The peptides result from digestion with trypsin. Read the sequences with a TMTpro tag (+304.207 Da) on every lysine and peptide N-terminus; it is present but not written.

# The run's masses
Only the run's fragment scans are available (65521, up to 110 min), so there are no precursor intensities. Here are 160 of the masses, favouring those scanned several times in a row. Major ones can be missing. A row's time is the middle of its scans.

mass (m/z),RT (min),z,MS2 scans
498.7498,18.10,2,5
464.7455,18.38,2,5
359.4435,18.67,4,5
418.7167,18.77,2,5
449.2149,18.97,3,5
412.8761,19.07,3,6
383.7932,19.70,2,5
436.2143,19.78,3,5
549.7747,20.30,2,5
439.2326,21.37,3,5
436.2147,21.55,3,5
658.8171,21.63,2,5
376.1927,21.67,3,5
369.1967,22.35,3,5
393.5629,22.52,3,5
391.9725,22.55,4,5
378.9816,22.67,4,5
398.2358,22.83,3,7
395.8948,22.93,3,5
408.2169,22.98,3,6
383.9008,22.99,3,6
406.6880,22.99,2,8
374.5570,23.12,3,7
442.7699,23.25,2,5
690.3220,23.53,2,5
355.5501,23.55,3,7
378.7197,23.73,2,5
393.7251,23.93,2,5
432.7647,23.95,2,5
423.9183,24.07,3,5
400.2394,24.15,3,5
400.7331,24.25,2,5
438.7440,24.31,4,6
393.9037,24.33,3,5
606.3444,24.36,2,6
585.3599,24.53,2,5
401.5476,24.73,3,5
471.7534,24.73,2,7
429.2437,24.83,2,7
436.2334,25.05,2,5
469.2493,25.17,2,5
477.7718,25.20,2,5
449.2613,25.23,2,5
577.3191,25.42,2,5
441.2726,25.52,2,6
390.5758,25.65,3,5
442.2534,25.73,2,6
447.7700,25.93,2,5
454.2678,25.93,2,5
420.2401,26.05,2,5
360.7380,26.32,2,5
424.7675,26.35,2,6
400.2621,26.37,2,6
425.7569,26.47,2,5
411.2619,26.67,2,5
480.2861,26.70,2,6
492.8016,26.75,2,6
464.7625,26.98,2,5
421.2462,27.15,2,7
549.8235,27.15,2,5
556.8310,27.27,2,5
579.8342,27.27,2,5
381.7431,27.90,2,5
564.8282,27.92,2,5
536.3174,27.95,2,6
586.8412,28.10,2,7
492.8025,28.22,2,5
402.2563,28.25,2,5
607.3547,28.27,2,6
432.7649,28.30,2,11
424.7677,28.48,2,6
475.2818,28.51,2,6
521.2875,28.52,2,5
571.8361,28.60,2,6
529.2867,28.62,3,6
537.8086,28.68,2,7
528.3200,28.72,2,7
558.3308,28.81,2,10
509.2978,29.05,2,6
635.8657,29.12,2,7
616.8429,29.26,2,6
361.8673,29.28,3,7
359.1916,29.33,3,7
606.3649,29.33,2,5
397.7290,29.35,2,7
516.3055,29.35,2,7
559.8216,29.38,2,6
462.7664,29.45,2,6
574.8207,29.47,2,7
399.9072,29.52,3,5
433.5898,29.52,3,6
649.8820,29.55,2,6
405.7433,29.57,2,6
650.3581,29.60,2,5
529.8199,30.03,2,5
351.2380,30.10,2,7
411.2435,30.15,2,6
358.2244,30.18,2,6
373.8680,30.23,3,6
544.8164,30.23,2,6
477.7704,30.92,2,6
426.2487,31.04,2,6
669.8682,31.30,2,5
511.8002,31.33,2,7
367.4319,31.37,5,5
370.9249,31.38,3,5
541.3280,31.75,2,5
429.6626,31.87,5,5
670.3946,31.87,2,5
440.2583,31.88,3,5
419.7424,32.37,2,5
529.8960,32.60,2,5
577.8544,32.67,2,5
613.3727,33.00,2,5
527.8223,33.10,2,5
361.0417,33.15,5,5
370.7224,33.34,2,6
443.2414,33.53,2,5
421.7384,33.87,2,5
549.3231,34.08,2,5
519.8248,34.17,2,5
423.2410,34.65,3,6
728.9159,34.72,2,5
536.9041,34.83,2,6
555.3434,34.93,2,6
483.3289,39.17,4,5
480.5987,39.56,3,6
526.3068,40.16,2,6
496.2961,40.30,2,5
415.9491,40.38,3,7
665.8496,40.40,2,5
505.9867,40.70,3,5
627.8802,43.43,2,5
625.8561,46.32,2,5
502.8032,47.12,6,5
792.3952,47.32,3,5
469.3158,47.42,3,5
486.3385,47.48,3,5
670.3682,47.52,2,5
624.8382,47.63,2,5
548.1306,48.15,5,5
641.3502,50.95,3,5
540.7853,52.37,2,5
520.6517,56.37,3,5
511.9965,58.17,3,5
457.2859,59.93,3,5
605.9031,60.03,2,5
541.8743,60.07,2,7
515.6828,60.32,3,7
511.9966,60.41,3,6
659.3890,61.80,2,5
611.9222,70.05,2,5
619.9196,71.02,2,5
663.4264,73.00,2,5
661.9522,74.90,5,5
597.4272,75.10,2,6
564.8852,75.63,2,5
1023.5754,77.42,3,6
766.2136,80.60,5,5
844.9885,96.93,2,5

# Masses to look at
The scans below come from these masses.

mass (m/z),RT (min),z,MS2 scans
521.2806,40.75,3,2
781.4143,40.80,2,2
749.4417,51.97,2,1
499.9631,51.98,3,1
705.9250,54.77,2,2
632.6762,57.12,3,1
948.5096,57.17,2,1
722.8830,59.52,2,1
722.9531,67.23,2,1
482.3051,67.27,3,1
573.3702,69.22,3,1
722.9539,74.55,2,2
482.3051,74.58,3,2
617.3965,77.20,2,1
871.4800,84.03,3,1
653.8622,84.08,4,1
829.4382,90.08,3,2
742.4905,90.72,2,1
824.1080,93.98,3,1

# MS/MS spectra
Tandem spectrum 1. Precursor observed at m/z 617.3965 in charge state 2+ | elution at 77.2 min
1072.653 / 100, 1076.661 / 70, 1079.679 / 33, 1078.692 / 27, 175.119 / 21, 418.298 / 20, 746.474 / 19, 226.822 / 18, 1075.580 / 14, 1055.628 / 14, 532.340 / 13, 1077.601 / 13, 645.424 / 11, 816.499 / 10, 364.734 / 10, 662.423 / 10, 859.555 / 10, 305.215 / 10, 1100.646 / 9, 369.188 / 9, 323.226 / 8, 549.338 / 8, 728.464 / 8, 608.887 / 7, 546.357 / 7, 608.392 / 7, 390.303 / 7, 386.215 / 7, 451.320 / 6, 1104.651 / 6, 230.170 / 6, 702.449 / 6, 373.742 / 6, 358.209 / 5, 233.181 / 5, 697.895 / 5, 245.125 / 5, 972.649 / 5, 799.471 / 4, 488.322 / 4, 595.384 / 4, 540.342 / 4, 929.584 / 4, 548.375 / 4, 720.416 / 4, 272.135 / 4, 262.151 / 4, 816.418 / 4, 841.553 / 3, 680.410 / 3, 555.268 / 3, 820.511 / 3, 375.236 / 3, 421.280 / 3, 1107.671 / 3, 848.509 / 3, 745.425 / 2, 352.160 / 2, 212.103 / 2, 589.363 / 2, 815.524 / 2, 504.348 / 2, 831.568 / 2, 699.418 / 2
Labelled peaks:
ion	m/z
y_1+	175.119
y_2+	262.151
y_3+	375.236
y_4+	488.322
y_5+	589.363
y_6+	702.449
y_7+	816.499
b_1+	418.298
b_2+	532.340
b_3+	645.424
b_4+	746.474
b_5+	859.555
b_6+	972.649
y_2-NH3+	245.125
y_3-NH3+	358.209
y_7-NH3+	799.471
b_4-H2O+	728.464
b_5-H2O+	841.553
a_1+	390.303
a_2+	504.348
p-H2O++	608.392
p-NH3++	608.887
whole tag	305.215
Proposed peptide: LNITLLSR, probability 0.99

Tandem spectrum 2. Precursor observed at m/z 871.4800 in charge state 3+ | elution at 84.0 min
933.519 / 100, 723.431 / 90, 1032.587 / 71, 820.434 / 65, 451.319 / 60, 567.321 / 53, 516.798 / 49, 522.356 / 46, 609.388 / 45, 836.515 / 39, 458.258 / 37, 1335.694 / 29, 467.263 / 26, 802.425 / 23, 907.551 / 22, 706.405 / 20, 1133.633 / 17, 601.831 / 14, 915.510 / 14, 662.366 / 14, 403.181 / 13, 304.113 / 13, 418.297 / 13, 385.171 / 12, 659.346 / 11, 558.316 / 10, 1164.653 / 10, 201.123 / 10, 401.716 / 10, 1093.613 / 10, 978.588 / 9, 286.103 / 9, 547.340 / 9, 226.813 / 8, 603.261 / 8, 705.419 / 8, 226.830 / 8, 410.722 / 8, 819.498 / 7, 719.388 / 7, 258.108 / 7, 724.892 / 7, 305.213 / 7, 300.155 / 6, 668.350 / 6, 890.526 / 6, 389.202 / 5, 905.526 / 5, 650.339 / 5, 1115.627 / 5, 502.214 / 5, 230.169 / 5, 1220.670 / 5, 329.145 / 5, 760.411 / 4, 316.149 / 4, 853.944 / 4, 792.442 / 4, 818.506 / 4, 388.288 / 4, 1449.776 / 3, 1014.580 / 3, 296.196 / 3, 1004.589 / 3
Labelled peaks:
ion	m/z
y_1+	451.319
y_2+	522.356
y_3+	609.388
y_4+	723.431
y_5+	836.515
y_6+	907.551
y_7+	978.588
y_8+	1093.613
y_9+	1164.653
b_1+	418.297
b_2+	547.340
b_3+	662.366
b_4+	719.388
b_5+	820.434
b_6+	933.519
b_7+	1032.587
b_8+	1133.633
b_9+	1220.670
b_10+	1335.694
y_3-H2O++	296.196
y_4-H2O+	705.419
y_4-NH3+	706.405
y_5-H2O+	818.506
y_6-NH3+	890.526
b_5-H2O+	802.425
b_6-H2O+	915.510
b_7-H2O+	1014.580
b_8-H2O+	1115.627
a_5+	792.442
a_6+	905.526
a_7+	1004.589
VT internal	201.123
ADA internal	258.108
TSD-H2O internal	286.103
DIA internal	300.155
TSD internal	304.113
SDI internal	316.149
ADAA internal	329.145
VTSD internal	403.181
whole tag	305.213
Proposed peptide: IEDGTIVTSDIADAAINSAK, probability 0.99

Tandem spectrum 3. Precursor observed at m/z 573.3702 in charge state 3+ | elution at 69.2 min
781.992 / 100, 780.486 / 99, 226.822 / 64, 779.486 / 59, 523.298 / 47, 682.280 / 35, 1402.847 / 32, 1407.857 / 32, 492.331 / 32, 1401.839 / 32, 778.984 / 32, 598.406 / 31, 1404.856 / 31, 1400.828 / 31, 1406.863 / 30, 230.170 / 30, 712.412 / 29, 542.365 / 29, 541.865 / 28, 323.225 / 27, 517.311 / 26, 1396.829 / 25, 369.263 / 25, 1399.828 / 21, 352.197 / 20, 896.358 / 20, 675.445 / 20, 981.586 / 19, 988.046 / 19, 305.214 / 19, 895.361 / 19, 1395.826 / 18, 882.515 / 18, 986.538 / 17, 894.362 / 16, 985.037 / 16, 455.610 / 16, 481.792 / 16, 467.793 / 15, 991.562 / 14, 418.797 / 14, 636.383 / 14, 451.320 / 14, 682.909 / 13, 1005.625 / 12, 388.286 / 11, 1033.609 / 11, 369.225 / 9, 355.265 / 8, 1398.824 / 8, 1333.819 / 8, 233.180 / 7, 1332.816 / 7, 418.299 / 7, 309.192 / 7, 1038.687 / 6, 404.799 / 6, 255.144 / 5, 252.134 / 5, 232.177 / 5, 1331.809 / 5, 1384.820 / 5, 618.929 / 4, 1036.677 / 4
Labelled peaks:
ion	m/z
y_3+	369.225
y_5+	523.298
y_6+	636.383
y_8+	882.515
y_9+	981.586
b_1++	369.263
b_2++	418.797
b_3++	492.331
b_4++	541.865
b_5++	598.406
b_7++	675.445
y_2-NH3+	255.144
y_3-NH3+	352.197
PGP internal	252.134
whole tag	305.214
b_4++ 13C	542.365
Proposed peptide: KVFVLPGPPR, probability 0.99

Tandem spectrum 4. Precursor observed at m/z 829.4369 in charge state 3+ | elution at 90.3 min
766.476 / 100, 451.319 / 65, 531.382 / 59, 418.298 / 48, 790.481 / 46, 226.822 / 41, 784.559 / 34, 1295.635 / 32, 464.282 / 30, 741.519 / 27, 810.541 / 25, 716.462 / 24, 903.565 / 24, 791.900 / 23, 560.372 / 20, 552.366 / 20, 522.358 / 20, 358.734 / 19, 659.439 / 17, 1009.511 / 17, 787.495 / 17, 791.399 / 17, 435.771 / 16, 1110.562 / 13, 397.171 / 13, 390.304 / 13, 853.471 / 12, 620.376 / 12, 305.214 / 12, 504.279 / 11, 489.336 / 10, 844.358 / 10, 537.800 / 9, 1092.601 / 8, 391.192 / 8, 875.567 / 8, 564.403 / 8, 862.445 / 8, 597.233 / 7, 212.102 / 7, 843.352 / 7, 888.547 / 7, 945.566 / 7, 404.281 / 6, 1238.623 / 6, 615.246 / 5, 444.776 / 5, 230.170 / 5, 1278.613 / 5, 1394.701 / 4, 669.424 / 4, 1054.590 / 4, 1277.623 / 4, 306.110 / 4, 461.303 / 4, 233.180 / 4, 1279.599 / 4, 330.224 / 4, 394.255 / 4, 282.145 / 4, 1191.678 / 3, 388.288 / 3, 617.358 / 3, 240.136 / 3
Labelled peaks:
ion	m/z
y_3+	391.192
y_4+	504.279
y_5+	617.358
y_7+	862.445
y_8+	1009.511
y_9+	1110.562
y_10+	1238.623
y_11+	1295.635
y_12+	1394.701
b_1+	404.281
b_2+	461.303
b_3+	560.372
b_4+	659.439
b_5+	716.462
b_6+	787.495
b_7+	888.547
b_8+	945.566
b_9+	1092.601
b_10+	1191.678
y_11-H2O+	1277.623
y_11-NH3+	1278.613
TGM(ox) internal	306.110
whole tag	305.214
Proposed peptide: VGVVGATGM(ox)VGQTFMNILSER, probability 0.99

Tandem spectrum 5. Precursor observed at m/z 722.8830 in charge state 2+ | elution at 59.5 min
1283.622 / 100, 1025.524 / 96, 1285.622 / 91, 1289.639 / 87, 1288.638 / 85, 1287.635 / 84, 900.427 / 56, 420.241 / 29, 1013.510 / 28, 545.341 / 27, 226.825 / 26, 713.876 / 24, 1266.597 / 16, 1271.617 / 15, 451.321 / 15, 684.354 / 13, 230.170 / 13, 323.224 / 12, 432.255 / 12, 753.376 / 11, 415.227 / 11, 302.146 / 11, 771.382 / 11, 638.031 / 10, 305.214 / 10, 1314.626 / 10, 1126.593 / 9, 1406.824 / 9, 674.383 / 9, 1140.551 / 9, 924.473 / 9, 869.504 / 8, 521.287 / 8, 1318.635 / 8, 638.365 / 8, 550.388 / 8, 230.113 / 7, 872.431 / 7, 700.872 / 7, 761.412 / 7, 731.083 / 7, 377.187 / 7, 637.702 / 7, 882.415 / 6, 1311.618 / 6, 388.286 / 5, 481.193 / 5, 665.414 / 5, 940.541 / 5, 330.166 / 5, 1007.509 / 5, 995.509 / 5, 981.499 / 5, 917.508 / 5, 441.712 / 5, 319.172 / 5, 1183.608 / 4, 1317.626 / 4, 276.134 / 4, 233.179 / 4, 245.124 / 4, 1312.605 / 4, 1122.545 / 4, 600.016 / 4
Labelled peaks:
ion	m/z
y_3+	319.172
y_4+	432.255
y_5+	545.341
y_6+	674.383
y_7+	761.412
y_8+	924.473
y_9+	1025.524
b_1+	420.241
b_2+	521.287
b_3+	684.354
b_4+	771.382
b_5+	900.427
b_6+	1013.510
b_7+	1126.593
b_8+	1183.608
y_2-NH3+	245.124
y_3-NH3+	302.146
y_4-NH3+	415.227
y_9-H2O+	1007.509
b_4-H2O+	753.376
b_5-H2O+	882.415
b_6-H2O+	995.509
a_5+	872.431
p-H2O++	713.876
SEI internal	330.166
TYSE internal	481.193
whole tag	305.214
Proposed peptide: DTYSEILGSR, probability 0.99

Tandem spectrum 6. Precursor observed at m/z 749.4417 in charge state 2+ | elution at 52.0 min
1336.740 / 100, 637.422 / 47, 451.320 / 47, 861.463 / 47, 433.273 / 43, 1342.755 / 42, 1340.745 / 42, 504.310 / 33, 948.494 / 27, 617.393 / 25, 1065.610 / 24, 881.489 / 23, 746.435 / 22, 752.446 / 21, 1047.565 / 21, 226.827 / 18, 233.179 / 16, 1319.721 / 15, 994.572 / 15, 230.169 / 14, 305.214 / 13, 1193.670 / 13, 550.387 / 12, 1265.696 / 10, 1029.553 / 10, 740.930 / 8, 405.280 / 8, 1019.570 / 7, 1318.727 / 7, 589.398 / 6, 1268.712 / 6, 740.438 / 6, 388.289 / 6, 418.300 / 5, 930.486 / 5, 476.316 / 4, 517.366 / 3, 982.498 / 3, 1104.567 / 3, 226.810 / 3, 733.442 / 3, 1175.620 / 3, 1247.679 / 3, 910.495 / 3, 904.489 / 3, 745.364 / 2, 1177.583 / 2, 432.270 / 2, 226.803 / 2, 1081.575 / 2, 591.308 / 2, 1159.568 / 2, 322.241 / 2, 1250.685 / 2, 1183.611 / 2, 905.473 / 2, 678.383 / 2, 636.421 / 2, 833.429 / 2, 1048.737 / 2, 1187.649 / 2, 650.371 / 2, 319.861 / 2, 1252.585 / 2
Labelled peaks:
ion	m/z
y_1+	451.320
y_2+	550.387
y_3+	637.422
y_4+	752.446
y_5+	881.489
y_6+	994.572
y_7+	1065.610
b_1+	433.273
b_2+	504.310
b_3+	617.393
b_4+	746.435
b_5+	861.463
b_6+	948.494
b_7+	1047.565
b_6-H2O+	930.486
b_7-H2O+	1029.553
a_1+	405.280
a_2+	476.316
a_3+	589.398
a_7+	1019.570
p-H2O++	740.438
p-NH3++	740.930
whole tag	305.214
Proposed peptide: QALEDSVK, probability 0.99

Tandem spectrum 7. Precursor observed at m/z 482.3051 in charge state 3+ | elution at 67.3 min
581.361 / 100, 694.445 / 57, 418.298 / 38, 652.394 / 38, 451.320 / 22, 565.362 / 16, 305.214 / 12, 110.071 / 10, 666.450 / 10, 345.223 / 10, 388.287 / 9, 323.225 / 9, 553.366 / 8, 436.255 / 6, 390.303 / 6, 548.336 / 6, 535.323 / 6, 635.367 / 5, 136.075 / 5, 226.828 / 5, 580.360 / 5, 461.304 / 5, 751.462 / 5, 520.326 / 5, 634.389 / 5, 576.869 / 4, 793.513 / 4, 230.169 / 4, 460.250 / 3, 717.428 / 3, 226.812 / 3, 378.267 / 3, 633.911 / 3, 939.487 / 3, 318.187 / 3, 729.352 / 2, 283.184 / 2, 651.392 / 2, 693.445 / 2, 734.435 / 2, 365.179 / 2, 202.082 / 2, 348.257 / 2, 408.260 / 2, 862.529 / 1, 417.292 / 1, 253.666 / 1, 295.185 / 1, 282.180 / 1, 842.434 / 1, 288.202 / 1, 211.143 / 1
Labelled peaks:
ion	m/z
y_1+	451.320
y_2+	565.362
y_2++	283.184
y_3+	652.394
y_4+	751.462
b_1+	418.298
b_2+	581.361
b_3+	694.445
b_4+	793.513
y_2-NH3+	548.336
y_3-H2O+	634.389
y_3-NH3+	635.367
y_3-NH3++	318.187
y_4-NH3+	734.435
b_5-H2O+	862.529
a_1+	390.303
a_2+	553.366
a_3+	666.450
SN internal	202.082
imm Y	136.075
whole tag	305.214
Proposed peptide: LYIVSNK, probability 0.99

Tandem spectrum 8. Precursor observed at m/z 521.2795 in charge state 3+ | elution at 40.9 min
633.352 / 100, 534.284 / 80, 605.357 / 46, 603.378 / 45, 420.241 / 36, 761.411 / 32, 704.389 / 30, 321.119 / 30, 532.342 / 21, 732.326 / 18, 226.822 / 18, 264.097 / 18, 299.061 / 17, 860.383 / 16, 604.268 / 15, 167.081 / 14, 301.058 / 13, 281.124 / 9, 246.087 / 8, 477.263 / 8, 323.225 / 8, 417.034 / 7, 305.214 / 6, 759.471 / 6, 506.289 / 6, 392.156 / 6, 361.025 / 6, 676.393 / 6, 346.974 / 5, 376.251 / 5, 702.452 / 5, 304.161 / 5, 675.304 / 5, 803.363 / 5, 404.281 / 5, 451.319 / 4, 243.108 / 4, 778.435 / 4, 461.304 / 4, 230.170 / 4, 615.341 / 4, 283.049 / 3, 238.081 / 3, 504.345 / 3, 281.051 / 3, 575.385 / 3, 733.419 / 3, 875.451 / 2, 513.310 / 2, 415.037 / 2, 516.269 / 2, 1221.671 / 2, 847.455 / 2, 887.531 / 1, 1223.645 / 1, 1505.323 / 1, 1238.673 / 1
Labelled peaks:
ion	m/z
y_2+	304.161
y_5+	604.268
y_6+	675.304
y_7+	732.326
y_8+	803.363
y_9+	860.383
b_1+	404.281
b_2+	461.304
b_3+	532.342
b_4+	603.378
b_5+	702.452
b_6+	759.471
b_8+	887.531
a_3+	504.345
a_4+	575.385
AGN internal	243.108
whole tag	305.214
Proposed peptide: VGAAVGAGAGNEER, probability 0.99

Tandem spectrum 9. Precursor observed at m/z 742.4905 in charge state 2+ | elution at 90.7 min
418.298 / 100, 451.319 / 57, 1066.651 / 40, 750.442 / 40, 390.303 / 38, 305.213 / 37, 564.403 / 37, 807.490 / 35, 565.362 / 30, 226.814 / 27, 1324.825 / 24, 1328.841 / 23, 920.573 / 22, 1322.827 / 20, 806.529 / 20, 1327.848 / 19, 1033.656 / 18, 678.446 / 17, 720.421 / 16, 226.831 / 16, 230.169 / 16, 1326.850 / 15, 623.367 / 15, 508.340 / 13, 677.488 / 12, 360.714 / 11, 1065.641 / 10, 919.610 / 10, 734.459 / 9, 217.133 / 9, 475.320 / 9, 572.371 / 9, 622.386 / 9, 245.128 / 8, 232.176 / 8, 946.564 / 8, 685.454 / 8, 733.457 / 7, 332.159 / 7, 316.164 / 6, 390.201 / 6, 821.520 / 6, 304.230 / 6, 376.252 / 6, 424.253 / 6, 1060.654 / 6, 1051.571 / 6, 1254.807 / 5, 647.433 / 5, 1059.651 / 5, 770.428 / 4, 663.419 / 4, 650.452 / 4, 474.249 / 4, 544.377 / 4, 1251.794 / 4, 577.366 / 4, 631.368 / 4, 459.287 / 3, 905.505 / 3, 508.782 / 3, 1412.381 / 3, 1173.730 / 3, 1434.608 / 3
Labelled peaks:
ion	m/z
y_1+	451.319
y_2+	564.403
y_3+	677.488
y_4+	806.529
y_5+	919.610
b_1+	418.298
b_2+	565.362
b_3+	678.446
b_4+	807.490
b_5+	920.573
b_6+	1033.656
a_1+	390.303
a_3+	650.452
FIE internal	390.201
whole tag	305.213
Proposed peptide: IFIEILK, probability 0.98
Probably co-isolated: LGFQPVLLPFSPNGK (3+, m/z 741.44): b_2+ 475.320, y_2+ 508.340, b_3+ 622.386, b_4+ 750.442, b_6+ 946.564, b_7+ 1059.651

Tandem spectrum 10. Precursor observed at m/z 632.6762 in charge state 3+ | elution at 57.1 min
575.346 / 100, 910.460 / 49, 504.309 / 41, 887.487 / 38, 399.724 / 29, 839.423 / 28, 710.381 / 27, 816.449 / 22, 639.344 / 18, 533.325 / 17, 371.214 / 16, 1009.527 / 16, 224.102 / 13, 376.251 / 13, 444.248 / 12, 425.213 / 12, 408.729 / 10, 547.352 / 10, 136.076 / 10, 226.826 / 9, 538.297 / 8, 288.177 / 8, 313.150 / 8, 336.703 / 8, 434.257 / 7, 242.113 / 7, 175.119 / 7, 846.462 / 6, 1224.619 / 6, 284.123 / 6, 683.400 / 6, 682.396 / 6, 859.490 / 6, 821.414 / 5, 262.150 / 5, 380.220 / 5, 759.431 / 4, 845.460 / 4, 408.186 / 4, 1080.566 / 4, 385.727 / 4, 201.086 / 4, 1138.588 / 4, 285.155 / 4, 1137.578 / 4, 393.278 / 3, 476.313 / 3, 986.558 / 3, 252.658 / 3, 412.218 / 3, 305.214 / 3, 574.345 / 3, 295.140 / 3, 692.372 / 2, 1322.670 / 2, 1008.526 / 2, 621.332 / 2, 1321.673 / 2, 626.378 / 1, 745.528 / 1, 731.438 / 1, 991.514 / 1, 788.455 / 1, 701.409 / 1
Labelled peaks:
ion	m/z
y_1+	175.119
y_2+	262.150
y_3+	425.213
y_4+	538.297
y_5+	639.344
y_6+	710.381
y_7+	839.423
y_8+	910.460
y_9+	1009.527
y_10+	1080.566
y_11+	1137.578
y_12+	1224.619
y_13+	1321.673
b_1+	376.251
b_2+	504.309
b_3+	575.346
b_5+	759.431
b_6+	816.449
b_7+	887.487
b_8+	986.558
y_3-NH3+	408.186
y_5-H2O+	621.332
y_6-H2O+	692.372
y_7-H2O+	821.414
y_9-H2O+	991.514
a_2+	476.313
a_3+	547.352
a_5+	731.438
a_6+	788.455
a_7+	859.490
AE internal	201.086
PSG-H2O internal	224.102
PSG internal	242.113
APSG internal	313.150
PSGAV internal	412.218
imm Y	136.076
whole tag	305.214
y_11+ 13C	1138.588
y_13+ 13C	1322.670
Proposed peptide: AQAPSGAVAEATLYSR, probability 0.99
Probably co-isolated: EVPADAYYGVHTLR (3+, m/z 632.34): b_2+ 533.325, y_6+ 682.396, b_4+ 701.409, y_7+ 845.460, y_8+ 1008.526

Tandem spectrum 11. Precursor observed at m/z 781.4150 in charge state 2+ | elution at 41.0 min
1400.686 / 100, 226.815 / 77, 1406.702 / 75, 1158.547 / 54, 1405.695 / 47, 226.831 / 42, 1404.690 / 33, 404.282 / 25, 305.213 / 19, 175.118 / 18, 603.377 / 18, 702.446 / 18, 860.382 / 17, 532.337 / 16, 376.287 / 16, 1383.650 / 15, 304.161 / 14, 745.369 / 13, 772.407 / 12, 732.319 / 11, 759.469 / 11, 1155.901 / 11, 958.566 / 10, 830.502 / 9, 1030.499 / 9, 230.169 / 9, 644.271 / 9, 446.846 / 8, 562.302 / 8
Same neutral mass as scan 8, at another charge and at about the same time. The peaks in common include scan 8's b_1+, b_3+, b_4+, b_5+, b_6+, y_2+, y_7+ and y_9+.
Labelled peaks:
ion	m/z
y_1+	175.118
y_2+	304.161
y_7+	732.319
y_9+	860.382
y_11+	1030.499
y_13+	1158.547
b_1+	404.282
b_3+	532.337
b_4+	603.377
b_5+	702.446
b_6+	759.469
b_7+	830.502
b_9+	958.566
a_1+	376.287
p-H2O++	772.407
whole tag	305.213
Proposed peptide: VGAAVGAGAGNEER, probability 0.99

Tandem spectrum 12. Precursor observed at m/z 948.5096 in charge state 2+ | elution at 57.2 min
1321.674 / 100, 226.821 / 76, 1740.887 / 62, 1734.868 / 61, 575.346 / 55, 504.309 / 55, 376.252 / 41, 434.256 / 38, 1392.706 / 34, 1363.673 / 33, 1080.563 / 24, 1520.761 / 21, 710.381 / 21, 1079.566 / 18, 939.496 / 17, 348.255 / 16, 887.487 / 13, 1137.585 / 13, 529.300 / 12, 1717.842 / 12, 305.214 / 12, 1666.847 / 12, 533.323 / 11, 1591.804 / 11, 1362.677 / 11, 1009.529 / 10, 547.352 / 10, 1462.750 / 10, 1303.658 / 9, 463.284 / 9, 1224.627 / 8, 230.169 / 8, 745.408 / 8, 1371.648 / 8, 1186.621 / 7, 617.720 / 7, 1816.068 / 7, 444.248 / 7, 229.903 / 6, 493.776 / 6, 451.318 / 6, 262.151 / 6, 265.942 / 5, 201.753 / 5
The same neutral mass as scan 10, in a different charge state and at about the same time. Shared peaks include scan 10's b_7+, y_2+, y_6+, y_9+, y_10+, y_11+, y_12+ and y_13+.
Labelled peaks:
ion	m/z
y_2+	262.151
y_6+	710.381
y_9+	1009.529
y_10+	1080.563
y_11+	1137.585
y_12+	1224.627
y_13+	1321.674
y_14+	1392.706
y_15+	1520.761
b_1+	376.252
b_2+	504.309
b_3+	575.346
b_7+	887.487
y_13-H2O+	1303.658
a_1+	348.255
a_3+	547.352
p-H2O++	939.496
whole tag	305.214
Proposed peptide: AQAPSGAVAEATLYSR, probability 0.99

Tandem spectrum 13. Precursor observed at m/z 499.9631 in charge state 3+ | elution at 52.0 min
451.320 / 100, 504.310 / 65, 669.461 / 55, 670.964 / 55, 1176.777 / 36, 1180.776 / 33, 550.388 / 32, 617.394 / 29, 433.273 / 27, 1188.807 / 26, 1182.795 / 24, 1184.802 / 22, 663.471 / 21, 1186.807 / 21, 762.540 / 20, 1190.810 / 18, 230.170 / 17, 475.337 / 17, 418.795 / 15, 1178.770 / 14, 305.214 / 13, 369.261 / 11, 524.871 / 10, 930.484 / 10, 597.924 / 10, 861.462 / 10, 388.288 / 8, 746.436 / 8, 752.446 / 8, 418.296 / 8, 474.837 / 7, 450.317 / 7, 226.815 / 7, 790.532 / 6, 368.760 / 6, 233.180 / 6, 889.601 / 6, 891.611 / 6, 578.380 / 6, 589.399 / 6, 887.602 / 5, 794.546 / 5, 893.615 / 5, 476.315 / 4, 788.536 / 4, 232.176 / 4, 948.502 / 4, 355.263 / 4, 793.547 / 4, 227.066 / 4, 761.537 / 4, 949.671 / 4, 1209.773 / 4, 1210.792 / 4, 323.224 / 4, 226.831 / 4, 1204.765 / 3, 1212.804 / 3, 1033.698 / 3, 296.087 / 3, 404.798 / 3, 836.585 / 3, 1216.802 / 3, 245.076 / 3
The same neutral mass as scan 6, at another charge and at about the same time. Recurring here: that scan's b_2+, b_3+, b_4+, b_5+, b_6+, y_1+, y_2+ and y_4+.
Labelled peaks:
ion	m/z
y_1+	451.320
y_2+	550.388
y_4+	752.446
b_1+	433.273
b_2+	504.310
b_3+	617.394
b_4+	746.436
b_5+	861.462
b_6+	948.502
b_6-H2O+	930.484
a_2+	476.315
a_3+	589.399
whole tag	305.214
Proposed peptide: QALEDSVK, probability 0.99

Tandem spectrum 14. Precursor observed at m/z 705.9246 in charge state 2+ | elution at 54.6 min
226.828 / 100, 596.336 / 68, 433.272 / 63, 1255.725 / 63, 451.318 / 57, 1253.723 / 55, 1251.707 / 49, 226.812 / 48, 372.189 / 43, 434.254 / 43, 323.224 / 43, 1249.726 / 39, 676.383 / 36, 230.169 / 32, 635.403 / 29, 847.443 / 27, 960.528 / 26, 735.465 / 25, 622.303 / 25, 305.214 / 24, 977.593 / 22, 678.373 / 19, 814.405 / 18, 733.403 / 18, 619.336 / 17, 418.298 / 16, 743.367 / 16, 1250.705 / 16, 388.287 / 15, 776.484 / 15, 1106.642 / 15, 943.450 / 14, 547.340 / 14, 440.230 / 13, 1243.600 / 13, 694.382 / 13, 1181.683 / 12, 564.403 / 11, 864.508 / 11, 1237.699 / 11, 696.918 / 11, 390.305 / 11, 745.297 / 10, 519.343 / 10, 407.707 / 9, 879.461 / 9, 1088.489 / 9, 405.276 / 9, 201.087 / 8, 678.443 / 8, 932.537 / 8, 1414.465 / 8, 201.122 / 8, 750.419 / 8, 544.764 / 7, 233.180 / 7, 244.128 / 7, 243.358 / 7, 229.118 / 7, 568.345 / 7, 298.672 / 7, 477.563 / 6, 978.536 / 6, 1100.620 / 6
Labelled peaks:
ion	m/z
y_1+	451.318
y_2+	564.403
y_3+	678.443
y_4+	735.465
y_5+	864.508
y_6+	977.593
b_1+	434.254
b_2+	547.340
b_3+	676.383
b_4+	733.403
b_5+	847.443
b_6+	960.528
a_2+	519.343
a_6+	932.537
p-H2O++	696.918
whole tag	305.214
Proposed peptide: ELEGNLK, probability 0.90

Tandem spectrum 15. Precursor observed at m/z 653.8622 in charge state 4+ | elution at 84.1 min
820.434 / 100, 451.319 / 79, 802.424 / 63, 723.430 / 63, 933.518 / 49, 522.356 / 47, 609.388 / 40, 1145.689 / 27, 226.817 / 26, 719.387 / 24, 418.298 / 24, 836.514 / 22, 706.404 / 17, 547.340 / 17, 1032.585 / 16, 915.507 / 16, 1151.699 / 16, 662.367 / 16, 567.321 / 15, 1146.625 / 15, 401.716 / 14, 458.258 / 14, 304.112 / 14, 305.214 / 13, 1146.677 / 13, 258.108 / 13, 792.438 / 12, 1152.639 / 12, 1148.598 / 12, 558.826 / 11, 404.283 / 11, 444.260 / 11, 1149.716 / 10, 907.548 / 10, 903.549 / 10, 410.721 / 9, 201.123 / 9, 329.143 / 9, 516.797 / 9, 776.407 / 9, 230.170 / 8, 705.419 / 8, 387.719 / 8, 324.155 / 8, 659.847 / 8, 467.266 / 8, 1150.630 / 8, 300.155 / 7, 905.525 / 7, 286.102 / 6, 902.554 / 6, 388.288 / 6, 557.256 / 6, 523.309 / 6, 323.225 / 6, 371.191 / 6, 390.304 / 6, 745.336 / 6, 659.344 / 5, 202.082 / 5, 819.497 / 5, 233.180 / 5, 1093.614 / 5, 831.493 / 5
Same neutral mass as scan 2, in a different charge state and at about the same time. Recurring here: scan 2's b_7+, y_1+, y_2+, y_3+, y_4+, y_5+, y_6+ and y_8+.
Labelled peaks:
ion	m/z
y_1+	451.319
y_2+	522.356
y_3+	609.388
y_4+	723.430
y_5+	836.514
y_6+	907.548
y_8+	1093.614
b_1+	418.298
b_2+	547.340
b_3+	662.367
b_4+	719.387
b_5+	820.434
b_6+	933.518
b_7+	1032.585
y_4-H2O+	705.419
y_4-NH3+	706.404
b_5-H2O+	802.424
b_6-H2O+	915.507
a_1+	390.304
a_5+	792.438
a_6+	905.525
VT internal	201.123
NS internal	202.082
ADA internal	258.108
TSD-H2O internal	286.102
DIA internal	300.155
TSD internal	304.112
ADAA internal	329.143
IADA internal	371.191
whole tag	305.214
Proposed peptide: IEDGTIVTSDIADAAINSAK, probability 0.99

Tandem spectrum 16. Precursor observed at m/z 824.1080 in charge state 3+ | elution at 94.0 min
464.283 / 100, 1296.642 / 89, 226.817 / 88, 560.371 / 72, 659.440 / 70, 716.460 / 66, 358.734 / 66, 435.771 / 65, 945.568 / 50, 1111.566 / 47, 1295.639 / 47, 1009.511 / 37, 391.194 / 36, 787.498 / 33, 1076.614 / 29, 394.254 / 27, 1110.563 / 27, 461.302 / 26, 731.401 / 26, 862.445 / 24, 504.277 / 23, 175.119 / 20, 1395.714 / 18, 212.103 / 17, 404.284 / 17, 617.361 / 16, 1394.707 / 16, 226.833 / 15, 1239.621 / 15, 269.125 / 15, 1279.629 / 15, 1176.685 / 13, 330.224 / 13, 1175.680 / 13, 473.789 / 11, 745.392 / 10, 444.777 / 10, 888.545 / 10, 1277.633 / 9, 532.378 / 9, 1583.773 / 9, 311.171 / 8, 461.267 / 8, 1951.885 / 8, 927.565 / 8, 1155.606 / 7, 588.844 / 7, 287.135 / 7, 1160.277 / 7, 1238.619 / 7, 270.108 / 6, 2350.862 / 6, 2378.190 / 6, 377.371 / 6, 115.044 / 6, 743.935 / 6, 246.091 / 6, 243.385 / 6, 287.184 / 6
Compared with scan 4, the neutral mass is about 15.99 Da lighter. The peaks in common include scan 4's y_4+, y_5+, y_7+, y_8+, y_9+, y_10+, y_11+ and y_12+. Moved by the same mass: that scan's b_9+ to 1076.614, b_10+ to 1175.680.
Labelled peaks:
ion	m/z
y_1+	175.119
y_3+	391.194
y_4+	504.277
y_5+	617.361
y_6+	731.401
y_7+	862.445
y_8+	1009.511
y_9+	1110.563
y_10+	1238.619
y_11+	1295.639
y_12+	1394.707
b_1+	404.284
b_2+	461.302
b_3+	560.371
b_4+	659.440
b_5+	716.460
b_6+	787.498
b_7+	888.545
b_8+	945.568
b_9+	1076.614
b_10+	1175.680
y_2-NH3+	287.135
y_11-H2O+	1277.633
b_8-H2O+	927.565
a_3+	532.378
MN internal	246.091
b_10+ 13C	1176.685
y_12+ 13C	1395.714
Proposed peptide: VGVVGATGMVGQTFMNILSER, probability 0.99

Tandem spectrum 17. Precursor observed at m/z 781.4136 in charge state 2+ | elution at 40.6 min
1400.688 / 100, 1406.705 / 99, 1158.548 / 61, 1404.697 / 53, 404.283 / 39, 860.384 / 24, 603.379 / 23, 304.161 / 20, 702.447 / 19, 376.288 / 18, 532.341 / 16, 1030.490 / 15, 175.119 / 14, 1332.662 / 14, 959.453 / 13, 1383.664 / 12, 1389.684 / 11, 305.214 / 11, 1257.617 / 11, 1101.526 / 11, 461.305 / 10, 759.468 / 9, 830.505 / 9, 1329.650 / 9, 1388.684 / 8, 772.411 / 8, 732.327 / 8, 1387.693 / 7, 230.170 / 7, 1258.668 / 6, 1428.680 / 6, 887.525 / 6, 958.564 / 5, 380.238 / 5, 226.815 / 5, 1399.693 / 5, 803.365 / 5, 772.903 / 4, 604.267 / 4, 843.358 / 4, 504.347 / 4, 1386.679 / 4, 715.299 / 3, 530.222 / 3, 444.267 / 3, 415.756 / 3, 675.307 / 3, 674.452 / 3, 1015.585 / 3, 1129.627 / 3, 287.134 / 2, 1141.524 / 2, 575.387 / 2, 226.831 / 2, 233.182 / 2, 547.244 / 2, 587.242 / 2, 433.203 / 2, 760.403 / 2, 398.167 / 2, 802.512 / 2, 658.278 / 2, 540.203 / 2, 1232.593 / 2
Same precursor as scan 11 and at about the same time. Shared peaks include scan 11's b_7+, b_9+, y_1+, y_2+, y_7+, y_9+, y_11+ and y_13+.
Labelled peaks:
ion	m/z
y_1+	175.119
y_2+	304.161
y_3+	433.203
y_4+	547.244
y_5+	604.267
y_6+	675.307
y_7+	732.327
y_8+	803.365
y_9+	860.384
y_10+	959.453
y_11+	1030.490
y_12+	1101.526
y_13+	1158.548
b_1+	404.283
b_2+	461.305
b_3+	532.341
b_4+	603.379
b_5+	702.447
b_6+	759.468
b_7+	830.505
b_8+	887.525
b_9+	958.564
b_10+	1015.585
b_11+	1129.627
b_12+	1258.668
y_2-NH3+	287.134
y_4-NH3+	530.222
y_5-NH3+	587.242
y_6-NH3+	658.278
y_7-NH3+	715.299
y_9-NH3+	843.358
y_13-NH3+	1141.524
a_1+	376.288
a_3+	504.347
a_4+	575.387
a_5+	674.452
a_7+	802.512
p-H2O++	772.411
p-NH3++	772.903
whole tag	305.214
Proposed peptide: VGAAVGAGAGNEER, probability 0.99

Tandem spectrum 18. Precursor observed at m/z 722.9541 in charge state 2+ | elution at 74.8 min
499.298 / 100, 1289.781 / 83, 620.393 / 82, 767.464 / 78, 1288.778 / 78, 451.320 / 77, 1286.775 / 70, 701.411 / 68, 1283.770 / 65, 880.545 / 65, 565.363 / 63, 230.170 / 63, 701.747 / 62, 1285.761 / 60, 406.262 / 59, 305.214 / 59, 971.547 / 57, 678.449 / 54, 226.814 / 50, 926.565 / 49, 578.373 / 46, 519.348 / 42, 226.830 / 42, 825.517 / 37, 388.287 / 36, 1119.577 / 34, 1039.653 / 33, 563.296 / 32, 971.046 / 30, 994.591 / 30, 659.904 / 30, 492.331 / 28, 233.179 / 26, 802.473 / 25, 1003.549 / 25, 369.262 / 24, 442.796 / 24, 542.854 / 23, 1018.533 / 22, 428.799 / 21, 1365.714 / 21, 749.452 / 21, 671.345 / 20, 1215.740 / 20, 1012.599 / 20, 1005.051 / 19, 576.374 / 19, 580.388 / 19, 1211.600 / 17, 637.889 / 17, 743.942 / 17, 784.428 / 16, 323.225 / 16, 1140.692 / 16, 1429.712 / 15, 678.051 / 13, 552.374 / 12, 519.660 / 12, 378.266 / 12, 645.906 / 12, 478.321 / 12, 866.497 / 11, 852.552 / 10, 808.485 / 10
Labelled peaks:
ion	m/z
y_1+	451.320
y_2+	565.363
y_3+	678.449
y_4+	825.517
y_5+	926.565
y_6+	1039.653
b_1+	406.262
b_2+	519.348
b_3+	620.393
b_4+	767.464
b_5+	880.545
b_6+	994.591
y_4-NH3+	808.485
b_4-H2O+	749.452
a_1+	378.266
a_5+	852.552
whole tag	305.214
Proposed peptide: TLTFLNK, probability 0.99

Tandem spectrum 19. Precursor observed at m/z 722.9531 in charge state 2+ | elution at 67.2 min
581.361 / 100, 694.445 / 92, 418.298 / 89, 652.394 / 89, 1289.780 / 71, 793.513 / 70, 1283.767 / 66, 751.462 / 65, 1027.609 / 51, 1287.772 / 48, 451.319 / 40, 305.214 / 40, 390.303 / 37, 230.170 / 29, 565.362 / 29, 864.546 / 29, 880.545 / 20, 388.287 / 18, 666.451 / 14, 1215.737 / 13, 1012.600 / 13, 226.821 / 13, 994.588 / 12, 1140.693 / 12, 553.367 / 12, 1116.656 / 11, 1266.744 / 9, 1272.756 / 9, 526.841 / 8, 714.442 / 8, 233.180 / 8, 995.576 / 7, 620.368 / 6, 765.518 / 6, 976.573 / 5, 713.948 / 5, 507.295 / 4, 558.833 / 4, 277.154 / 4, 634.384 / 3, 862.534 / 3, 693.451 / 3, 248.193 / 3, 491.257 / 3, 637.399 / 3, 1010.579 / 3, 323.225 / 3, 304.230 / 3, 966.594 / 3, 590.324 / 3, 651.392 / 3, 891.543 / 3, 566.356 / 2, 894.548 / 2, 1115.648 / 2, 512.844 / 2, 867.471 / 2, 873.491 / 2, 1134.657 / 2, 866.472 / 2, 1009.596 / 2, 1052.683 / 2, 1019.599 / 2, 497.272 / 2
Same neutral mass as scan 7, in a different charge state and at about the same time. The peaks in common include scan 7's b_1+, b_2+, b_3+, b_4+, y_1+, y_2+, y_3+ and y_4+.
Labelled peaks:
ion	m/z
y_1+	451.319
y_2+	565.362
y_3+	652.394
y_4+	751.462
y_5+	864.546
y_6+	1027.609
b_1+	418.298
b_2+	581.361
b_3+	694.445
b_4+	793.513
b_5+	880.545
b_6+	994.588
y_3-H2O+	634.384
y_6-H2O+	1009.596
y_6-NH3+	1010.579
b_5-H2O+	862.534
b_6-H2O+	976.573
a_1+	390.303
a_2+	553.367
a_3+	666.451
a_4+	765.518
a_6+	966.594
p-H2O++	713.948
p-NH3++	714.442
YI internal	277.154
whole tag	305.214
Proposed peptide: LYIVSNK, probability 0.99

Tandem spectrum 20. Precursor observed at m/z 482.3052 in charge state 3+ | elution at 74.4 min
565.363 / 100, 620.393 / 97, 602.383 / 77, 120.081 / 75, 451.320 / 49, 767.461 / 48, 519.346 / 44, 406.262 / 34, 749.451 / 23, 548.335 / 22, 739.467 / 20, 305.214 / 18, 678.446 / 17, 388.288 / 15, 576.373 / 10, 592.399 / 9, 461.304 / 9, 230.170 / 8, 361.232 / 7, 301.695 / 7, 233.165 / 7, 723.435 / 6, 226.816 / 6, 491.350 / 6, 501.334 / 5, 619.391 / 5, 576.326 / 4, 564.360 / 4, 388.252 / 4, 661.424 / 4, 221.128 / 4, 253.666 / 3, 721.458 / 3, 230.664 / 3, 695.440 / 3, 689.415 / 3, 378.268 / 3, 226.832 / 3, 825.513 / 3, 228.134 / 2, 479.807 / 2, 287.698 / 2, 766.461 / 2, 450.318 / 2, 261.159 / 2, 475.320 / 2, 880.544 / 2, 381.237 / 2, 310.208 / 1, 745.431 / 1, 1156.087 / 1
Same neutral mass as scan 18, in a different charge state and at about the same time. The peaks in common include that scan's b_2+, b_3+, b_4+, b_5+, y_1+, y_2+, y_3+ and y_4+.
Labelled peaks:
ion	m/z
y_1+	451.320
y_2+	565.363
y_3+	678.446
y_4+	825.513
b_1+	406.262
b_2+	519.346
b_3+	620.393
b_4+	767.461
b_5+	880.544
y_2-NH3+	548.335
y_3-NH3+	661.424
b_2-H2O+	501.334
b_3-H2O+	602.383
b_4-H2O+	749.451
a_1+	378.268
a_2+	491.350
a_3+	592.399
a_4+	739.467
LN internal	228.134
FL-CO internal	233.165
FL internal	261.159
imm F	120.081
whole tag	305.214
Proposed peptide: TLTFLNK, probability 0.99

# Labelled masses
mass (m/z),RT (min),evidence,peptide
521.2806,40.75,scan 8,VGAAVGAGAGNEER
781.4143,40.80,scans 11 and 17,VGAAVGAGAGNEER
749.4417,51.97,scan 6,QALEDSVK
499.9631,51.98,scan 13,QALEDSVK
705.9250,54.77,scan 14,ELEGNLK
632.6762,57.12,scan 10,AQAPSGAVAEATLYSR
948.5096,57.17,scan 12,AQAPSGAVAEATLYSR
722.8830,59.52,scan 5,DTYSEILGSR
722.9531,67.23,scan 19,LYIVSNK
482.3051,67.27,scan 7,LYIVSNK
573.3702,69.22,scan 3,KVFVLPGPPR
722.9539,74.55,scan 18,TLTFLNK
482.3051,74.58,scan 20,TLTFLNK
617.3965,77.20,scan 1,LNITLLSR
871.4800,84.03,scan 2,IEDGTIVTSDIADAAINSAK
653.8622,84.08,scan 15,IEDGTIVTSDIADAAINSAK
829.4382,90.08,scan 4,VGVVGATGM(ox)VGQTFMNILSER
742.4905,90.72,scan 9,IFIEILK
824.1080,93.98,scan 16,VGVVGATGMVGQTFMNILSER